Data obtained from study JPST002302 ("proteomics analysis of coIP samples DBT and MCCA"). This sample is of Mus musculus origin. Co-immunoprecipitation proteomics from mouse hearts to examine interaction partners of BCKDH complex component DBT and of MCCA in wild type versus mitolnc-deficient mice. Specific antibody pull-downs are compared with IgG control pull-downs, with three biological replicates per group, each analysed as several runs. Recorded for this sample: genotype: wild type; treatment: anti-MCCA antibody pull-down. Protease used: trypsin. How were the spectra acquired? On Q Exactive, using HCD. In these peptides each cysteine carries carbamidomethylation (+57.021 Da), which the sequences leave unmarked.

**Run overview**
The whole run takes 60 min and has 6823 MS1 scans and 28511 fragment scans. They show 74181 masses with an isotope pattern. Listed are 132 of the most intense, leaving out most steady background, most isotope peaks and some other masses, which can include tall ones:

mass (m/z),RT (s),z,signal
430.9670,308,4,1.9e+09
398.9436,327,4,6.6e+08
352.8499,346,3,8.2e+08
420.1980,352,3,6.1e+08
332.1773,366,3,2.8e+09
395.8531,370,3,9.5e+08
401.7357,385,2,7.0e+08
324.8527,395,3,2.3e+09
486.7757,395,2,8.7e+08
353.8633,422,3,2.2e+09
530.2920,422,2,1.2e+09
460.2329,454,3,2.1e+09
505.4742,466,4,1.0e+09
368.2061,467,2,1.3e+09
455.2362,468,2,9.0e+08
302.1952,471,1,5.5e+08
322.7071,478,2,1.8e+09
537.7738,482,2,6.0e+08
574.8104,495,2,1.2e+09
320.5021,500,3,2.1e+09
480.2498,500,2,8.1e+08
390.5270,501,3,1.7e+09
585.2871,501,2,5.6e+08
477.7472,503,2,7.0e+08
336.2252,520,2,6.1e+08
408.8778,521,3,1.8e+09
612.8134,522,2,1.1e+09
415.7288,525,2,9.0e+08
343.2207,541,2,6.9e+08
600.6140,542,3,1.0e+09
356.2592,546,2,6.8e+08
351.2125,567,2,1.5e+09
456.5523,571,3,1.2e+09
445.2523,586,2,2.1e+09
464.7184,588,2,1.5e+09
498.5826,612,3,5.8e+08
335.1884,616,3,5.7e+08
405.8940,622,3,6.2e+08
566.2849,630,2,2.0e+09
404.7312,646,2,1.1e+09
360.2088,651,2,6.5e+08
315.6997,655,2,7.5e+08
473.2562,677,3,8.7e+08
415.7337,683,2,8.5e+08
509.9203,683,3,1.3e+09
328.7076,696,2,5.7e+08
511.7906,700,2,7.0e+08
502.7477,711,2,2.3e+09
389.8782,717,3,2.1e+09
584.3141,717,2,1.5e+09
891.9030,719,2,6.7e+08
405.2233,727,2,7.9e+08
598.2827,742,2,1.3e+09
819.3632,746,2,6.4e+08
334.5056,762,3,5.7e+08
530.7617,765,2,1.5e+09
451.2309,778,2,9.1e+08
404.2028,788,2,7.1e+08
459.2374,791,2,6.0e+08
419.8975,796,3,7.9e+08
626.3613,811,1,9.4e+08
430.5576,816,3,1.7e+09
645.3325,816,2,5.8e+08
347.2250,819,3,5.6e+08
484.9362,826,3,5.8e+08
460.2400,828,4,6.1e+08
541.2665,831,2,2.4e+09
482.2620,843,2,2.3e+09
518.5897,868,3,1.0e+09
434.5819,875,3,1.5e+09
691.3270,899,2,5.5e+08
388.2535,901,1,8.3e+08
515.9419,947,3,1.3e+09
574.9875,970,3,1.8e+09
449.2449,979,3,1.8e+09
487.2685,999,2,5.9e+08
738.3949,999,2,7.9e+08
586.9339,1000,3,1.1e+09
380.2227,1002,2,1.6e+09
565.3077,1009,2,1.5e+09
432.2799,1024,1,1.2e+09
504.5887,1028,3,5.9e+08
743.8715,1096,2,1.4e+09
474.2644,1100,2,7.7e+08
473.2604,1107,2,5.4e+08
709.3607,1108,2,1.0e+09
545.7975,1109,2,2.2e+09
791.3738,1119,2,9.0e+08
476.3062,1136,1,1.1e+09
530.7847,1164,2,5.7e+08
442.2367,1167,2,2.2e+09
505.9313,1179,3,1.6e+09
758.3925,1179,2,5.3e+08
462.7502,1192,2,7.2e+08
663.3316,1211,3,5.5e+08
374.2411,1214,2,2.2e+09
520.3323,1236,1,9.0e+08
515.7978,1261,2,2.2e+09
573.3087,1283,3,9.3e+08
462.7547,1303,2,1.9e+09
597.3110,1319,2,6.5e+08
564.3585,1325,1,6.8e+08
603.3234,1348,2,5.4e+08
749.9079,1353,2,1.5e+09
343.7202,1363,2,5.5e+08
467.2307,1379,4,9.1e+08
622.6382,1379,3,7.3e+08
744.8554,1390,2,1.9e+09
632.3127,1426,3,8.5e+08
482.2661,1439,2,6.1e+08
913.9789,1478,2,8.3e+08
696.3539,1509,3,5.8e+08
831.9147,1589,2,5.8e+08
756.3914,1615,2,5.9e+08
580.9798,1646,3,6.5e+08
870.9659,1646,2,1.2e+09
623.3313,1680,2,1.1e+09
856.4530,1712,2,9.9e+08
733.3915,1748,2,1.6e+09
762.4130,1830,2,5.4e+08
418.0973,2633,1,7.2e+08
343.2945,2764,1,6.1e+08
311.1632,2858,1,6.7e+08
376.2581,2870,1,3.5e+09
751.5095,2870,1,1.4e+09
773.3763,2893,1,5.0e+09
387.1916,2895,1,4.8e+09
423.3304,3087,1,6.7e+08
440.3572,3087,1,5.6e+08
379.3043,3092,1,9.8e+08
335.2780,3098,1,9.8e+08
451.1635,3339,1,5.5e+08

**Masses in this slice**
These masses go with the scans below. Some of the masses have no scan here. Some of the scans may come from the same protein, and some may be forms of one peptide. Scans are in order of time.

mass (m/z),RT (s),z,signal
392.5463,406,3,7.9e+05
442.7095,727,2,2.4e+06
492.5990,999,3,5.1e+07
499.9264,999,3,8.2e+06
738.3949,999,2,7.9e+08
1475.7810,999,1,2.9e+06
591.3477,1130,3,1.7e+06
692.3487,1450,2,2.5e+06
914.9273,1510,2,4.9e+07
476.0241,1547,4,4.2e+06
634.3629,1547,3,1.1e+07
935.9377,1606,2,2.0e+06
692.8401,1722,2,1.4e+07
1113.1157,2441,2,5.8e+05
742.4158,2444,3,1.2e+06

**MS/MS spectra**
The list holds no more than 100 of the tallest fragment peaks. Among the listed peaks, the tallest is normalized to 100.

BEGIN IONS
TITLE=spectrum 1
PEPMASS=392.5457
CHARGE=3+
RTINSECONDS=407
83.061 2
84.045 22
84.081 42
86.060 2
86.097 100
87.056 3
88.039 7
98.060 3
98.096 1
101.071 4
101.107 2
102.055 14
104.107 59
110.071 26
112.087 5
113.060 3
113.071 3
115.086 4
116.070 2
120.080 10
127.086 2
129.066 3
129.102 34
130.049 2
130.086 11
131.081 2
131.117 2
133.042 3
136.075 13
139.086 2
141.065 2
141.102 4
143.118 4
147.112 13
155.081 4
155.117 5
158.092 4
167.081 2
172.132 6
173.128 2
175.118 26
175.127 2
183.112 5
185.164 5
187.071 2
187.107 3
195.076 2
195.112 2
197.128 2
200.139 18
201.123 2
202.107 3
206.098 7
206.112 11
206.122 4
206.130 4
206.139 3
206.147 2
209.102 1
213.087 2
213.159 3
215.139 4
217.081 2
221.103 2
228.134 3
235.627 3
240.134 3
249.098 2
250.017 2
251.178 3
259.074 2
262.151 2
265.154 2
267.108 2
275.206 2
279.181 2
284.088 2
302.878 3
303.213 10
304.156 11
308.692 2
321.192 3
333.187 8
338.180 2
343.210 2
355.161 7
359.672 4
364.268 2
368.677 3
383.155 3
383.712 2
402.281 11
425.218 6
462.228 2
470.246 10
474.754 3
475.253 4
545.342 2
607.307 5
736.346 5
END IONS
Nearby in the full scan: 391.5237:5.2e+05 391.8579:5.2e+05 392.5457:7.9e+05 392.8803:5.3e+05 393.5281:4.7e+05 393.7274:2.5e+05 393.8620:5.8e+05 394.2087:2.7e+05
Peptide matches:
  NIVLEHHASR | 99%
Ion assignments:
m/z 175.12: y1 +R
m/z 262.15: y2 +S
m/z 333.19: y3 +A
m/z 470.25: y4 +H
m/z 235.63: y4 2+
m/z 607.31: y5 +H
m/z 304.16: y5 2+
m/z 736.35: y6 +E
m/z 368.68: y6 2+
m/z 425.22: y7 2+ +L
m/z 474.75: y8 2+ +V
m/z 228.13: b2 +NI
m/z 158.09: y1-NH3
m/z 359.67: y6-H2O 2+
m/z 87.06: a1
m/z 200.14: a2
m/z 84.05: imm(E-H2O)
m/z 86.10: imm(L/I)
m/z 102.06: imm(E)
m/z 110.07: imm(H)
m/z 112.09: imm(R-NH3)

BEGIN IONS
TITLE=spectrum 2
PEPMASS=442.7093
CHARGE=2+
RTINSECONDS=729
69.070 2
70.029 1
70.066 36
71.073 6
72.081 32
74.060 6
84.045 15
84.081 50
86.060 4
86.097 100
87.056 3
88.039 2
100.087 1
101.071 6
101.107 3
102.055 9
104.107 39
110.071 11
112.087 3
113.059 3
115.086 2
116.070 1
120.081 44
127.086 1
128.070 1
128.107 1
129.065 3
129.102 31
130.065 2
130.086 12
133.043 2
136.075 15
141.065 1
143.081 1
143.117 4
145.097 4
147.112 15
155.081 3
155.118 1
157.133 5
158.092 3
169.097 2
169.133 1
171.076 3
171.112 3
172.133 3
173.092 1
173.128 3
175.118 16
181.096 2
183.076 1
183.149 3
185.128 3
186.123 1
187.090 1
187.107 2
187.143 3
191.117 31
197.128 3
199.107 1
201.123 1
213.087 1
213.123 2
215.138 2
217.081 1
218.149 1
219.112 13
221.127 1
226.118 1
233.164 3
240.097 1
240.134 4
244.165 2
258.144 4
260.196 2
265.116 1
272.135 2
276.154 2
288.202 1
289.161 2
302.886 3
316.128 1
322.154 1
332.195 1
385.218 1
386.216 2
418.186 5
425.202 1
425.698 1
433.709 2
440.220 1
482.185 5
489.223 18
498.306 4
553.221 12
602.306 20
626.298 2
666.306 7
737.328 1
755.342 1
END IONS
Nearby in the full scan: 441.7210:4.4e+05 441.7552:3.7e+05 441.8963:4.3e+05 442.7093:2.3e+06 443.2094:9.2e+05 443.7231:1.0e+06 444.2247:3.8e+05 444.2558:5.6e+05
Peptide matches:
  AFLACM[Oxidation]R | 98%
Ion assignments:
m/z 175.12: y1 +R
m/z 322.15: y2 +M[Oxidation]
m/z 482.19: y3 +C
m/z 553.22: y4 +A
m/z 666.31: y5 +L
m/z 219.11: b2 +AF
m/z 332.20: b3 +L
m/z 158.09: y1-NH3
m/z 418.19: y3-CH4SO
m/z 489.22: y4-CH4SO
m/z 602.31: y5-CH4SO
m/z 385.22: b4-H2O
m/z 191.12: a2
m/z 86.10: imm(L/I)
m/z 112.09: imm(R-NH3)
m/z 120.08: imm(F)
m/z 133.04: imm(C(cam))

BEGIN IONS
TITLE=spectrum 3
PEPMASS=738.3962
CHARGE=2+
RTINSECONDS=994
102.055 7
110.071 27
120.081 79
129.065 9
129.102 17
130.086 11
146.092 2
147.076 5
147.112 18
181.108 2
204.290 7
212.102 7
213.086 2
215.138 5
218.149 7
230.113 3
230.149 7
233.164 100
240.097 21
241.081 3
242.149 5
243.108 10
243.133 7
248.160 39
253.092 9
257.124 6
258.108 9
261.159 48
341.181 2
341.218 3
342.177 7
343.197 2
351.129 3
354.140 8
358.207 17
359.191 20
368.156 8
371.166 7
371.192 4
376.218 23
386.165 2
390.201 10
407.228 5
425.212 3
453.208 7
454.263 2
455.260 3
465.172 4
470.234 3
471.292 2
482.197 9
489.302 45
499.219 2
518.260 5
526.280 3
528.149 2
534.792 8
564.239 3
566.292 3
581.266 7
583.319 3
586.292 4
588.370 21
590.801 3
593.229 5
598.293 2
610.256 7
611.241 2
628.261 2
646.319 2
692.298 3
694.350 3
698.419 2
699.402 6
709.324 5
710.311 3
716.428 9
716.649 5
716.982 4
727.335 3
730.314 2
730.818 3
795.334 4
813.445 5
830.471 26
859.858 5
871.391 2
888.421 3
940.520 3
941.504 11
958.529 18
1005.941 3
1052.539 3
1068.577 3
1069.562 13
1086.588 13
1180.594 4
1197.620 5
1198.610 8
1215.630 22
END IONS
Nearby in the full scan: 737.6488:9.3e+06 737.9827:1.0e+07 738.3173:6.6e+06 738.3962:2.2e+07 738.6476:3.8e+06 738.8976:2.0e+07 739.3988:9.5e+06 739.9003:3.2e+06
Peptide matches:
  FLEQQNQVLQTK | 99%
Ion assignments:
m/z 147.11: y1 +K
m/z 248.16: y2 +T
m/z 376.22: y3 +Q
m/z 489.30: y4 +L
m/z 588.37: y5 +V
m/z 716.43: y6 +Q
m/z 830.47: y7 +N
m/z 958.53: y8 +Q
m/z 1086.59: y9 +Q
m/z 1215.63: y10 +E
m/z 261.16: b2 +FL
m/z 390.20: b3 +E
m/z 518.26: b4 +Q
m/z 646.32: b5 +Q
m/z 888.42: b7 +NQ
m/z 129.10: y1-H2O
m/z 130.09: y1-NH3
m/z 230.15: y2-H2O
m/z 358.21: y3-H2O
m/z 359.19: y3-NH3
m/z 471.29: y4-H2O
m/z 698.42: y6-H2O
m/z 699.40: y6-NH3
m/z 813.45: y7-NH3
m/z 407.23: y7-NH3 2+
m/z 940.52: y8-H2O
m/z 941.50: y8-NH3
m/z 1068.58: y9-H2O
m/z 1069.56: y9-NH3
m/z 534.79: y9-H2O 2+
m/z 1197.62: y10-H2O
m/z 1198.61: y10-NH3
m/z 871.39: b7-NH3
m/z 233.16: a2
m/z 212.10: internal-QT-H2O
m/z 215.14: internal-LE-CO
m/z 230.11: internal-QT
m/z 240.10: internal-EQ-H2O
m/z 242.15: internal-LQ
m/z 243.11: internal-QN
m/z 243.13: internal-LE
m/z 257.12: internal-QQ
m/z 258.11: internal-EQ
m/z 341.22: internal-QVL
m/z 342.18: internal-NQV
m/z 343.20: internal-LQT
m/z 368.16: internal-EQQ-H2O
m/z 371.17: internal-QQN
m/z 371.19: internal-LEQ
m/z 386.17: internal-EQQ
m/z 455.26: internal-NQVL
m/z 470.23: internal-QNQV
m/z 102.06: imm(E)
m/z 120.08: imm(F)

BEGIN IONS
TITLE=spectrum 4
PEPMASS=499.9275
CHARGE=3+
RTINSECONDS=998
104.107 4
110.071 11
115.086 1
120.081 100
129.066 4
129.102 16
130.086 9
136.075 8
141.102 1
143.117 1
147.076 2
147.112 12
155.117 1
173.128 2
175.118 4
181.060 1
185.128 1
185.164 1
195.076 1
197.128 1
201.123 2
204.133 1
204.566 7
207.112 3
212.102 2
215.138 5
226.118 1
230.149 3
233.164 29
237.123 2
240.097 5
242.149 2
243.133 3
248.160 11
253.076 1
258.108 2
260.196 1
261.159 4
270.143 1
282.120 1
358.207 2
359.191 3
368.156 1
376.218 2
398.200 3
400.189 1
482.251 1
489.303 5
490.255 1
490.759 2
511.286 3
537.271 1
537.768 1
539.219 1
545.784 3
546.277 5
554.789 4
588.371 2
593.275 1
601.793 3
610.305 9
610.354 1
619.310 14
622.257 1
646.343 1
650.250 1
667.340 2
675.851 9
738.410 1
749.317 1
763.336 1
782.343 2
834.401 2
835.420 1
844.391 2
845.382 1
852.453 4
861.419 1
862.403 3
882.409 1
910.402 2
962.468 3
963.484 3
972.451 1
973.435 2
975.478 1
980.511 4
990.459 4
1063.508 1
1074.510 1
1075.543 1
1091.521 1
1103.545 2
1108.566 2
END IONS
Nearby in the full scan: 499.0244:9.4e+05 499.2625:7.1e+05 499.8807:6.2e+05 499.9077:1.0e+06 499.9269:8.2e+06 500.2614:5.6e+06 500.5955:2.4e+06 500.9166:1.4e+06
Peptide matches: unidentified

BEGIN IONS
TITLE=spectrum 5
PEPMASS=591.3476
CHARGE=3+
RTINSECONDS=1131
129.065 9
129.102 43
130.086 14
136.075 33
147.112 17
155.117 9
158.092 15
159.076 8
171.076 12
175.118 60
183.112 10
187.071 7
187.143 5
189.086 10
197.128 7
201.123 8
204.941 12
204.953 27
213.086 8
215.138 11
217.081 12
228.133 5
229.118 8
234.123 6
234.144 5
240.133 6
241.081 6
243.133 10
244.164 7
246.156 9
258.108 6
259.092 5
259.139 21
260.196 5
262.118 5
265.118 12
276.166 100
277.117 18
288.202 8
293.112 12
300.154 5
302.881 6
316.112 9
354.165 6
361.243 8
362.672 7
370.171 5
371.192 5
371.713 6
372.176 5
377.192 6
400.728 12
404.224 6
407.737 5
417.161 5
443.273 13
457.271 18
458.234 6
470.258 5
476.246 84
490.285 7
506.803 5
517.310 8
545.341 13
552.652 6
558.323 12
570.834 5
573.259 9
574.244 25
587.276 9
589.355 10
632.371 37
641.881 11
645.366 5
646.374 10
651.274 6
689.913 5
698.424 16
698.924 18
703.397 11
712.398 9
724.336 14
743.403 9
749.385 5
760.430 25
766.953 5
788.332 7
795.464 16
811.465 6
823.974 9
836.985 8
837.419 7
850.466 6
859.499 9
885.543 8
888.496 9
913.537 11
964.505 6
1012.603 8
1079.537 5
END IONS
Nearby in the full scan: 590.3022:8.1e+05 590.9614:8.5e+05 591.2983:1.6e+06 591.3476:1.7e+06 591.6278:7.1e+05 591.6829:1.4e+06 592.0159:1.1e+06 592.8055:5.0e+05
Peptide matches:
  [Delta:H(2)C(2)]-VGGHLRPGIVQSGSIIR | 85%
Ion assignments:
m/z 175.12: y1 +R
m/z 288.20: y2 +I
m/z 545.34: y5 +GSI
m/z 632.37: y6 +S
m/z 760.43: y7 +Q
m/z 859.50: y8 +V
m/z 641.88: y12 2+
m/z 698.42: y13 2+ +L
m/z 766.95: y14 2+ +H
m/z 795.46: y15 2+ +G
m/z 823.97: y16 2+ +G
m/z 183.11: b2 +[Delta:H(2)C(2)]-VG
m/z 240.13: b3 +G
m/z 377.19: b4 +H
m/z 646.37: b6 +LR
m/z 400.73: b8 2+ +PG
m/z 913.54: b9 +I
m/z 457.27: b9 2+
m/z 1012.60: b10 +V
m/z 506.80: b10 2+
m/z 570.83: b11 2+ +Q
m/z 158.09: y1-NH3
m/z 743.40: y7-NH3
m/z 371.71: y7-H2O 2+
m/z 689.91: y13-NH3 2+
m/z 155.12: a2
m/z 885.54: a9
m/z 698.92: y13 2+ M+1

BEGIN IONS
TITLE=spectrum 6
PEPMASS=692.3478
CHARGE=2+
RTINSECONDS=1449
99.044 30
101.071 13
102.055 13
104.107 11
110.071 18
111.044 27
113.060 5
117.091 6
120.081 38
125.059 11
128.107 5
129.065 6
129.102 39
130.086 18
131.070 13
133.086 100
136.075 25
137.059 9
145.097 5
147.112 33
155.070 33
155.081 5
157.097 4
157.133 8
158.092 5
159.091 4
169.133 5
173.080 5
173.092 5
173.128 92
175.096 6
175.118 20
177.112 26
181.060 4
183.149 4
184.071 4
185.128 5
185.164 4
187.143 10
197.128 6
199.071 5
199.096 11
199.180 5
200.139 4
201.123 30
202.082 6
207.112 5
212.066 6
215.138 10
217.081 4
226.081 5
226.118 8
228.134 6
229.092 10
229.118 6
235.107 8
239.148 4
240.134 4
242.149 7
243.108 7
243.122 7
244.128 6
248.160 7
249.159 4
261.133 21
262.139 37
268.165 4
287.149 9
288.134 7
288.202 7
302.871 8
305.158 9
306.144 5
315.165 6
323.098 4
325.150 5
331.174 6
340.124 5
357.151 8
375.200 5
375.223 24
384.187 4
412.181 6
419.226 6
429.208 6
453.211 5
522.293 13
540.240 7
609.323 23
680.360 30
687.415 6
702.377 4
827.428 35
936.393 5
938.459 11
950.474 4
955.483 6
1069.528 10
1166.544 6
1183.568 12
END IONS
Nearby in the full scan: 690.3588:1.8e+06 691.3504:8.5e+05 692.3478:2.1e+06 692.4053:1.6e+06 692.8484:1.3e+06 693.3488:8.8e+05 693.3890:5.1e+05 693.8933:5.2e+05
Peptide matches:
  SLNNQFASFIDK | 99%
Ion assignments:
m/z 147.11: y1 +K
m/z 262.14: y2 +D
m/z 375.22: y3 +I
m/z 522.29: y4 +F
m/z 609.32: y5 +S
m/z 680.36: y6 +A
m/z 827.43: y7 +F
m/z 955.48: y8 +Q
m/z 1069.53: y9 +N
m/z 1183.57: y10 +N
m/z 201.12: b2 +SL
m/z 315.17: b3 +N
m/z 429.21: b4 +N
m/z 129.10: y1-H2O
m/z 130.09: y1-NH3
m/z 244.13: y2-H2O
m/z 938.46: y8-NH3
m/z 1166.54: y10-NH3
m/z 412.18: b4-NH3
m/z 540.24: b5-NH3
m/z 173.13: a2
m/z 288.13: internal-FAS-H2O
m/z 306.14: internal-FAS
m/z 357.15: internal-NNQ
m/z 419.23: internal-ASFI
m/z 453.21: internal-FASF
m/z 101.07: imm(Q)
m/z 120.08: imm(F)

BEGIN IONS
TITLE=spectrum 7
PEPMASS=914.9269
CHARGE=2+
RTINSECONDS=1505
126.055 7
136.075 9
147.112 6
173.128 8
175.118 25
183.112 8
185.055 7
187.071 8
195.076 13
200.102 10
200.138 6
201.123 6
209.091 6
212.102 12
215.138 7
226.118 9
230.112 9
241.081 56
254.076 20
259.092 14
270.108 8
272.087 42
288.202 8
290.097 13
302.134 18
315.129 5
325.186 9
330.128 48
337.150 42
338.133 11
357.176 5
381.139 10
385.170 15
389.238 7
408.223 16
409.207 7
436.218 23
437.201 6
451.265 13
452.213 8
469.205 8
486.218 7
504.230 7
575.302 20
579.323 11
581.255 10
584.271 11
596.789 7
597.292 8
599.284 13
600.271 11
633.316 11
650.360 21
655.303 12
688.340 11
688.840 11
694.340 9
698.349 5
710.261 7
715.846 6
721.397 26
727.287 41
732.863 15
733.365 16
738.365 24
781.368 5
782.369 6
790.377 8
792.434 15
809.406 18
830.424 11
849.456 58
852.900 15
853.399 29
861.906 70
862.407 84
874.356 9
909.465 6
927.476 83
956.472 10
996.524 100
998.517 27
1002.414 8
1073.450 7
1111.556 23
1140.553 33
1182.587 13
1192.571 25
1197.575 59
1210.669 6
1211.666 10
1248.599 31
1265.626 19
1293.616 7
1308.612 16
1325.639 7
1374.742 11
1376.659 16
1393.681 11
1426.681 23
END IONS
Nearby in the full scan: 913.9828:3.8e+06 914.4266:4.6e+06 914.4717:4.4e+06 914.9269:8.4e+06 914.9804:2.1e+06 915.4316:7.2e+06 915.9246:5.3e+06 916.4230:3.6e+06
Peptide matches:
  DSSITQGPSFAYGELEK | 90%
Ion assignments:
m/z 147.11: y1 +K
m/z 389.24: y3 +LE
m/z 575.30: y5 +GE
m/z 738.37: y6 +Y
m/z 809.41: y7 +A
m/z 956.47: y8 +F
m/z 1140.55: y10 +PS
m/z 1197.58: y11 +G
m/z 1325.64: y12 +Q
m/z 1426.68: y13 +T
m/z 290.10: b3 +DSS
m/z 504.23: b5 +IT
m/z 1308.61: y12-NH3
m/z 185.06: b2-H2O
m/z 272.09: b3-H2O
m/z 385.17: b4-H2O
m/z 486.22: b5-H2O
m/z 136.08: imm(Y)

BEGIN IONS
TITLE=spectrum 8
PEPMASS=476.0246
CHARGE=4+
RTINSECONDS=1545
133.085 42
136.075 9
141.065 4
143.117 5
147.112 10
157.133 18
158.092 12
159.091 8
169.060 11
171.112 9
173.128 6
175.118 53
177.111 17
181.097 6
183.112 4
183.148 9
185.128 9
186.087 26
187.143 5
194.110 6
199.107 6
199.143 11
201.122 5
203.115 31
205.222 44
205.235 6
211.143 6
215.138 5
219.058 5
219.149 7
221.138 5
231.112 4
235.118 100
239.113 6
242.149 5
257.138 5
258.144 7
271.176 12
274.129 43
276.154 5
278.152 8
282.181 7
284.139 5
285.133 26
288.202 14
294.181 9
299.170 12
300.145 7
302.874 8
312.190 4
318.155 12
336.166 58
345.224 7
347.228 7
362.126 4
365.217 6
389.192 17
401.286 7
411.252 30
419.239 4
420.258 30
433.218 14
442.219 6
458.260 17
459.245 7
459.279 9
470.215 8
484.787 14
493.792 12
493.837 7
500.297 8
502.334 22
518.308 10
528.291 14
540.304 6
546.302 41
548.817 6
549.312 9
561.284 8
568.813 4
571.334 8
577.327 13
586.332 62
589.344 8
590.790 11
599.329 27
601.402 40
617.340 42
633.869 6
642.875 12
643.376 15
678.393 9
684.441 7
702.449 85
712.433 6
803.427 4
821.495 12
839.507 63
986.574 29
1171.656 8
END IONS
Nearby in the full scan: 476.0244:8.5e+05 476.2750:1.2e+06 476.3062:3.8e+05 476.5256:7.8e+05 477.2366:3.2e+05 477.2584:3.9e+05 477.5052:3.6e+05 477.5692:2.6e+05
Peptide matches:
  HPTPLALGQFHTVTLLR | 99%
Ion assignments:
m/z 175.12: y1 +R
m/z 288.20: y2 +L
m/z 401.29: y3 +L
m/z 502.33: y4 +T
m/z 601.40: y5 +V
m/z 702.45: y6 +T
m/z 839.51: y7 +H
m/z 420.26: y7 2+
m/z 986.57: y8 +F
m/z 493.79: y8 2+
m/z 1171.66: y10 +GQ
m/z 586.33: y10 2+
m/z 642.88: y11 2+ +L
m/z 678.39: y12 2+ +A
m/z 235.12: b2 +HP
m/z 336.17: b3 +T
m/z 433.22: b4 +P
m/z 546.30: b5 +L
m/z 617.34: b6 +A
m/z 158.09: y1-NH3
m/z 271.18: y2-NH3
m/z 684.44: y6-H2O
m/z 821.50: y7-H2O
m/z 411.25: y7-H2O 2+
m/z 484.79: y8-H2O 2+
m/z 548.82: y9-H2O 2+
m/z 549.31: y9-NH3 2+
m/z 577.33: y10-H2O 2+
m/z 633.87: y11-H2O 2+
m/z 318.16: b3-H2O
m/z 528.29: b5-H2O
m/z 599.33: b6-H2O
m/z 518.31: a5
m/z 589.34: a6
m/z 143.12: internal-LG-CO
m/z 157.13: internal-LA-CO
m/z 171.11: internal-LG
m/z 173.13: internal-TV-CO
m/z 181.10: internal-PT-H2O
m/z 183.11: internal-TV-H2O
m/z 183.15: internal-PL-CO
m/z 185.13: internal-LA
m/z 186.09: internal-GQ
m/z 187.14: internal-TL-CO
m/z 199.11: internal-PT
m/z 201.12: internal-TV
m/z 211.14: internal-PL
m/z 215.14: internal-TL
m/z 239.11: internal-HT
m/z 242.15: internal-ALG
m/z 257.14: internal-FH-CO
m/z 282.18: internal-PLA
m/z 285.13: internal-FH
m/z 294.18: internal-TPL-H2O
m/z 299.17: internal-LGQ
m/z 312.19: internal-TPL
m/z 470.22: internal-GQFH
m/z 643.38: y11 2+ M+1

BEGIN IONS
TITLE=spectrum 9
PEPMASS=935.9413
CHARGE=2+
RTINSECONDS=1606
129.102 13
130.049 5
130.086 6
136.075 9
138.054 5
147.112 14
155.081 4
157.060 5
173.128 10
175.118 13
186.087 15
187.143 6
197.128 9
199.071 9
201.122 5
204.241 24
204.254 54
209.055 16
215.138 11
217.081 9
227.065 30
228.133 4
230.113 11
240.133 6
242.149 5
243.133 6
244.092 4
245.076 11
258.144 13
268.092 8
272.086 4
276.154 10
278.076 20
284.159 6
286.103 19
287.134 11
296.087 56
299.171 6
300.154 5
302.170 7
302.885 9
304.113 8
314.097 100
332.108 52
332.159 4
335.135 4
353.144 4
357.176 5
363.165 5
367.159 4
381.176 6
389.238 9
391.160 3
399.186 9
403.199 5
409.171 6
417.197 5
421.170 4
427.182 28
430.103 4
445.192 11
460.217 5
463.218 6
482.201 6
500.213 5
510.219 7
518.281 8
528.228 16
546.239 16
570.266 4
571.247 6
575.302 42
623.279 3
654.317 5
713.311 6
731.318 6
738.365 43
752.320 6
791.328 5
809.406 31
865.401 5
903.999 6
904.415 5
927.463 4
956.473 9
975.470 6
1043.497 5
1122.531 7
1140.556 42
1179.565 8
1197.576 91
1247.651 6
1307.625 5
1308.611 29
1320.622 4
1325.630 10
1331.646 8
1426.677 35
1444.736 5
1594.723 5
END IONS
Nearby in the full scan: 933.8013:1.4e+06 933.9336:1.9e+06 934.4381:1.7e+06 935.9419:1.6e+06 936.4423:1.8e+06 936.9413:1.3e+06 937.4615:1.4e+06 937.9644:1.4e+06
Against scan 7, the neutral mass is about 42.03 Da heavier. Shared peaks include scan 7's y5, y6, y7, y8, y10, y11, y12 and y13.
Peptide matches:
  [Acetyl]-DSSITQGPSFAYGELEK | 85%
Ion assignments:
m/z 147.11: y1 +K
m/z 276.15: y2 +E
m/z 389.24: y3 +L
m/z 518.28: y4 +E
m/z 575.30: y5 +G
m/z 738.37: y6 +Y
m/z 809.41: y7 +A
m/z 956.47: y8 +F
m/z 1043.50: y9 +S
m/z 1140.56: y10 +P
m/z 1197.58: y11 +G
m/z 1325.63: y12 +Q
m/z 1426.68: y13 +T
m/z 245.08: b2 +[Acetyl]-DS
m/z 332.11: b3 +S
m/z 445.19: b4 +I
m/z 546.24: b5 +T
m/z 731.32: b7 +QG
m/z 129.10: y1-H2O
m/z 130.09: y1-NH3
m/z 258.14: y2-H2O
m/z 1179.57: y11-H2O
m/z 1307.63: y12-H2O
m/z 1308.61: y12-NH3
m/z 654.32: y12-H2O 2+
m/z 227.07: b2-H2O
m/z 314.10: b3-H2O
m/z 427.18: b4-H2O
m/z 528.23: b5-H2O
m/z 713.31: b7-H2O
m/z 130.05: a1
m/z 217.08: a2
m/z 304.11: a3
m/z 417.20: a4
m/z 155.08: internal-GP
m/z 173.13: internal-SI-CO
m/z 186.09: internal-QG
m/z 187.14: internal-IT-CO
m/z 197.13: internal-IT-H2O
m/z 201.12: internal-SI
m/z 215.14: internal-IT
m/z 230.11: internal-TQ
m/z 243.13: internal-EL
m/z 284.16: internal-SIT-H2O
m/z 287.13: internal-TQG
m/z 300.15: internal-GEL
m/z 302.17: internal-SIT
m/z 332.16: internal-PSF
m/z 403.20: internal-PSFA
m/z 421.17: internal-AYGE
m/z 463.22: internal-YGEL
m/z 623.28: internal-PSFAYG
m/z 136.08: imm(Y)

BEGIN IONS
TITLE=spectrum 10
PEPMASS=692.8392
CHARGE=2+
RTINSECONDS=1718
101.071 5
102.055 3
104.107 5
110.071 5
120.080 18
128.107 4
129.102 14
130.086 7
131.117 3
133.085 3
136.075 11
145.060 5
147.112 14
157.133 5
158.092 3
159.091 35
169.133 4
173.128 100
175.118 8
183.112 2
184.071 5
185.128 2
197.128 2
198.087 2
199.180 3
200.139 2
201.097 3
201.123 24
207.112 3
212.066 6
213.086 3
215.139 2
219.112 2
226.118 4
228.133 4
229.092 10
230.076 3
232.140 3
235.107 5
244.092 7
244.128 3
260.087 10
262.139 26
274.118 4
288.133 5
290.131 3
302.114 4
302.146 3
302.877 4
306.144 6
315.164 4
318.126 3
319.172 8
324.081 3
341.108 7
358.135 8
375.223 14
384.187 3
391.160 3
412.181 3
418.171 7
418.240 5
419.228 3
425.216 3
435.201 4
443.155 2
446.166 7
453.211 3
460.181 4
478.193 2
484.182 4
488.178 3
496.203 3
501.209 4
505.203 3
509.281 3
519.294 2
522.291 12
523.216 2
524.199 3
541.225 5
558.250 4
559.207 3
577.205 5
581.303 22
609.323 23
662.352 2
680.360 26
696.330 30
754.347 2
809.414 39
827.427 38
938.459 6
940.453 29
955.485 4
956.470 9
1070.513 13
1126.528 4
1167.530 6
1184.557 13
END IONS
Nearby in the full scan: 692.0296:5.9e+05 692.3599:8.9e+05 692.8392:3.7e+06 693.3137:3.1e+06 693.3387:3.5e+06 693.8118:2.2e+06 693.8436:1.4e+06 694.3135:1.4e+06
Compared with scan 6, this peptide measures about 0.98 Da heavier. The peaks in common include that scan's b3, y1, y2, y3, y4, y5, y6 and y7. Moved by the same mass: scan 6's y8 to 956.47, y9 to 1070.51, y10 to 1184.56.
Peptide matches:
  SLNNQ[Deamidated]FASFIDK | 85%
  SLNN[Deamidated]QFASFIDK | 15%
These differ only in where the modification sits.
Ion assignments under the best match:
m/z 147.11: y1 +K
m/z 262.14: y2 +D
m/z 375.22: y3 +I
m/z 522.29: y4 +F
m/z 609.32: y5 +S
m/z 680.36: y6 +A
m/z 827.43: y7 +F
m/z 956.47: y8 +Q[Deamidated]
m/z 1070.51: y9 +N
m/z 1184.56: y10 +N
m/z 201.12: b2 +SL
m/z 315.16: b3 +N
m/z 558.25: b5 +NQ[Deamidated]
m/z 129.10: y1-H2O
m/z 130.09: y1-NH3
m/z 244.13: y2-H2O
m/z 662.35: y6-H2O
m/z 809.41: y7-H2O
m/z 938.46: y8-H2O
m/z 1167.53: y10-NH3
m/z 183.11: b2-H2O
m/z 412.18: b4-NH3
m/z 541.23: b5-NH3
m/z 173.13: a2
m/z 200.14: internal-LN-CO
m/z 201.10: internal-NN-CO
m/z 207.11: internal-SF-CO
m/z 219.11: internal-FA
m/z 228.13: internal-LN
m/z 229.09: internal-NN
m/z 235.11: internal-SF
m/z 244.09: internal-NQ[Deamidated]
m/z 288.13: internal-FAS-H2O
m/z 306.14: internal-FAS
m/z 358.14: internal-NNQ[Deamidated]
m/z 391.16: internal-NQ[Deamidated]F
m/z 419.23: internal-ASFI
m/z 453.21: internal-FASF
m/z 505.20: internal-NNQ[Deamidated]F
m/z 120.08: imm(F)

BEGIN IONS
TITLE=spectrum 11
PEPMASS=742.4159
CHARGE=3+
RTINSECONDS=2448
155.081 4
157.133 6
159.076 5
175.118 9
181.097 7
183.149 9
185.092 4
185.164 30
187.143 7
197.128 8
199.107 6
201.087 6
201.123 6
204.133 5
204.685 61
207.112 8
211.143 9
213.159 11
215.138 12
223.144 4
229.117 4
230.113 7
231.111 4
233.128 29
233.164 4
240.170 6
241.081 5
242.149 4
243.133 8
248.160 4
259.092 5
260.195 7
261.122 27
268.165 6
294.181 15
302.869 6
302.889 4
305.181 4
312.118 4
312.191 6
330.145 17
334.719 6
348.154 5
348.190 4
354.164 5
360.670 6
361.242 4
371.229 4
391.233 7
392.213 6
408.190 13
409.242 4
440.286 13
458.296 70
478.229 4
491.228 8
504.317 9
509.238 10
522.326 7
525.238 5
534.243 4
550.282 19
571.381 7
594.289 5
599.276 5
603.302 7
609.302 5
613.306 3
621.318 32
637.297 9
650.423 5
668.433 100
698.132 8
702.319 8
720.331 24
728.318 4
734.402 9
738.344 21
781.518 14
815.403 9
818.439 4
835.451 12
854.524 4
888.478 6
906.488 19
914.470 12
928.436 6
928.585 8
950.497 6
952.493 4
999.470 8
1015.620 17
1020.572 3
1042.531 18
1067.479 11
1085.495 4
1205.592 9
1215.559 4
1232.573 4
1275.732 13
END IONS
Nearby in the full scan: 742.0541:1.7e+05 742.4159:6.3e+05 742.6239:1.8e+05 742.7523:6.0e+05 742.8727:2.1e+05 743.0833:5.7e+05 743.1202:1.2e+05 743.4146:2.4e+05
Peptide matches:
  VIPYFTQTPYSFLPLPTIK | 99%
Ion assignments:
m/z 260.20: y2 +IK
m/z 361.24: y3 +T
m/z 458.30: y4 +P
m/z 571.38: y5 +L
m/z 668.43: y6 +P
m/z 334.72: y6 2+
m/z 781.52: y7 +L
m/z 928.59: y8 +F
m/z 1015.62: y9 +S
m/z 1275.73: y11 +PY
m/z 213.16: b2 +VI
m/z 950.50: b8
m/z 440.29: y4-H2O
m/z 650.42: y6-H2O
m/z 185.16: a2
m/z 294.18: internal-LPT-H2O
m/z 312.19: internal-LPT
m/z 330.15: internal-PYS-H2O
m/z 348.15: internal-PYS
m/z 348.19: internal-SFL
m/z 408.19: internal-PYF
m/z 409.24: internal-PLPT
m/z 478.23: internal-FTQT
m/z 509.24: internal-PYFT
m/z 522.33: internal-PLPTI
m/z 637.30: internal-PYFTQ
m/z 738.34: internal-PYFTQT

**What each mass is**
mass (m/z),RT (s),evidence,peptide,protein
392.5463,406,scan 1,NIVLEHHASR,Hspg2
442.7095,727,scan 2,AFLACM[Oxidation]R,FAM120A
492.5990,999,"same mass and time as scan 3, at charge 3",FLEQQNQVLQTK,"KRT1 of Homo sapiens (or a close relative), a contaminant"
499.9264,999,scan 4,unknown,-
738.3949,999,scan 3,FLEQQNQVLQTK,"KRT1 of Homo sapiens (or a close relative), a contaminant"
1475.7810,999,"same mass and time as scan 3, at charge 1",FLEQQNQVLQTK,"KRT1 of Homo sapiens (or a close relative), a contaminant"
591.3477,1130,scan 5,[Delta:H(2)C(2)]-VGGHLRPGIVQSGSIIR,a variant or close relative of Hspg2
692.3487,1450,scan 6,SLNNQFASFIDK,"KRT1 of Homo sapiens (or a close relative), a contaminant"
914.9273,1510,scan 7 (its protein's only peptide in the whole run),DSSITQGPSFAYGELEK,Myh11 (rests on one peptide)
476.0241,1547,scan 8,HPTPLALGQFHTVTLLR,Hspg2
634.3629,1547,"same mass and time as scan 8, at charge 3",HPTPLALGQFHTVTLLR,Hspg2
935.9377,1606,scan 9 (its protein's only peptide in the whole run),[Acetyl]-DSSITQGPSFAYGELEK,Myh11 (rests on one peptide)
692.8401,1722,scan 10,SLNNQ[Deamidated]FASFIDK (site uncertain),"KRT1 of Homo sapiens (or a close relative), a contaminant"
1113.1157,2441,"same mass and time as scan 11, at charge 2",VIPYFTQTPYSFLPLPTIK,Hspg2
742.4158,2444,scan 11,VIPYFTQTPYSFLPLPTIK,Hspg2

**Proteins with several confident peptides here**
- Scans 1, 5, 8 and 11: 4 peptides of Basement membrane-specific heparan sulfate proteoglycan core protein (Hspg2, Q05793) or of its close relatives.
- Scans 3, 6 and 10: 2 peptides of Keratin, type II cytoskeletal 1 (KRT1, P04264, Homo sapiens), a common contaminant. These scans cover residues 186-197 and 200-211 of its 644 residues. 1 of the peptides could also come from a close relative.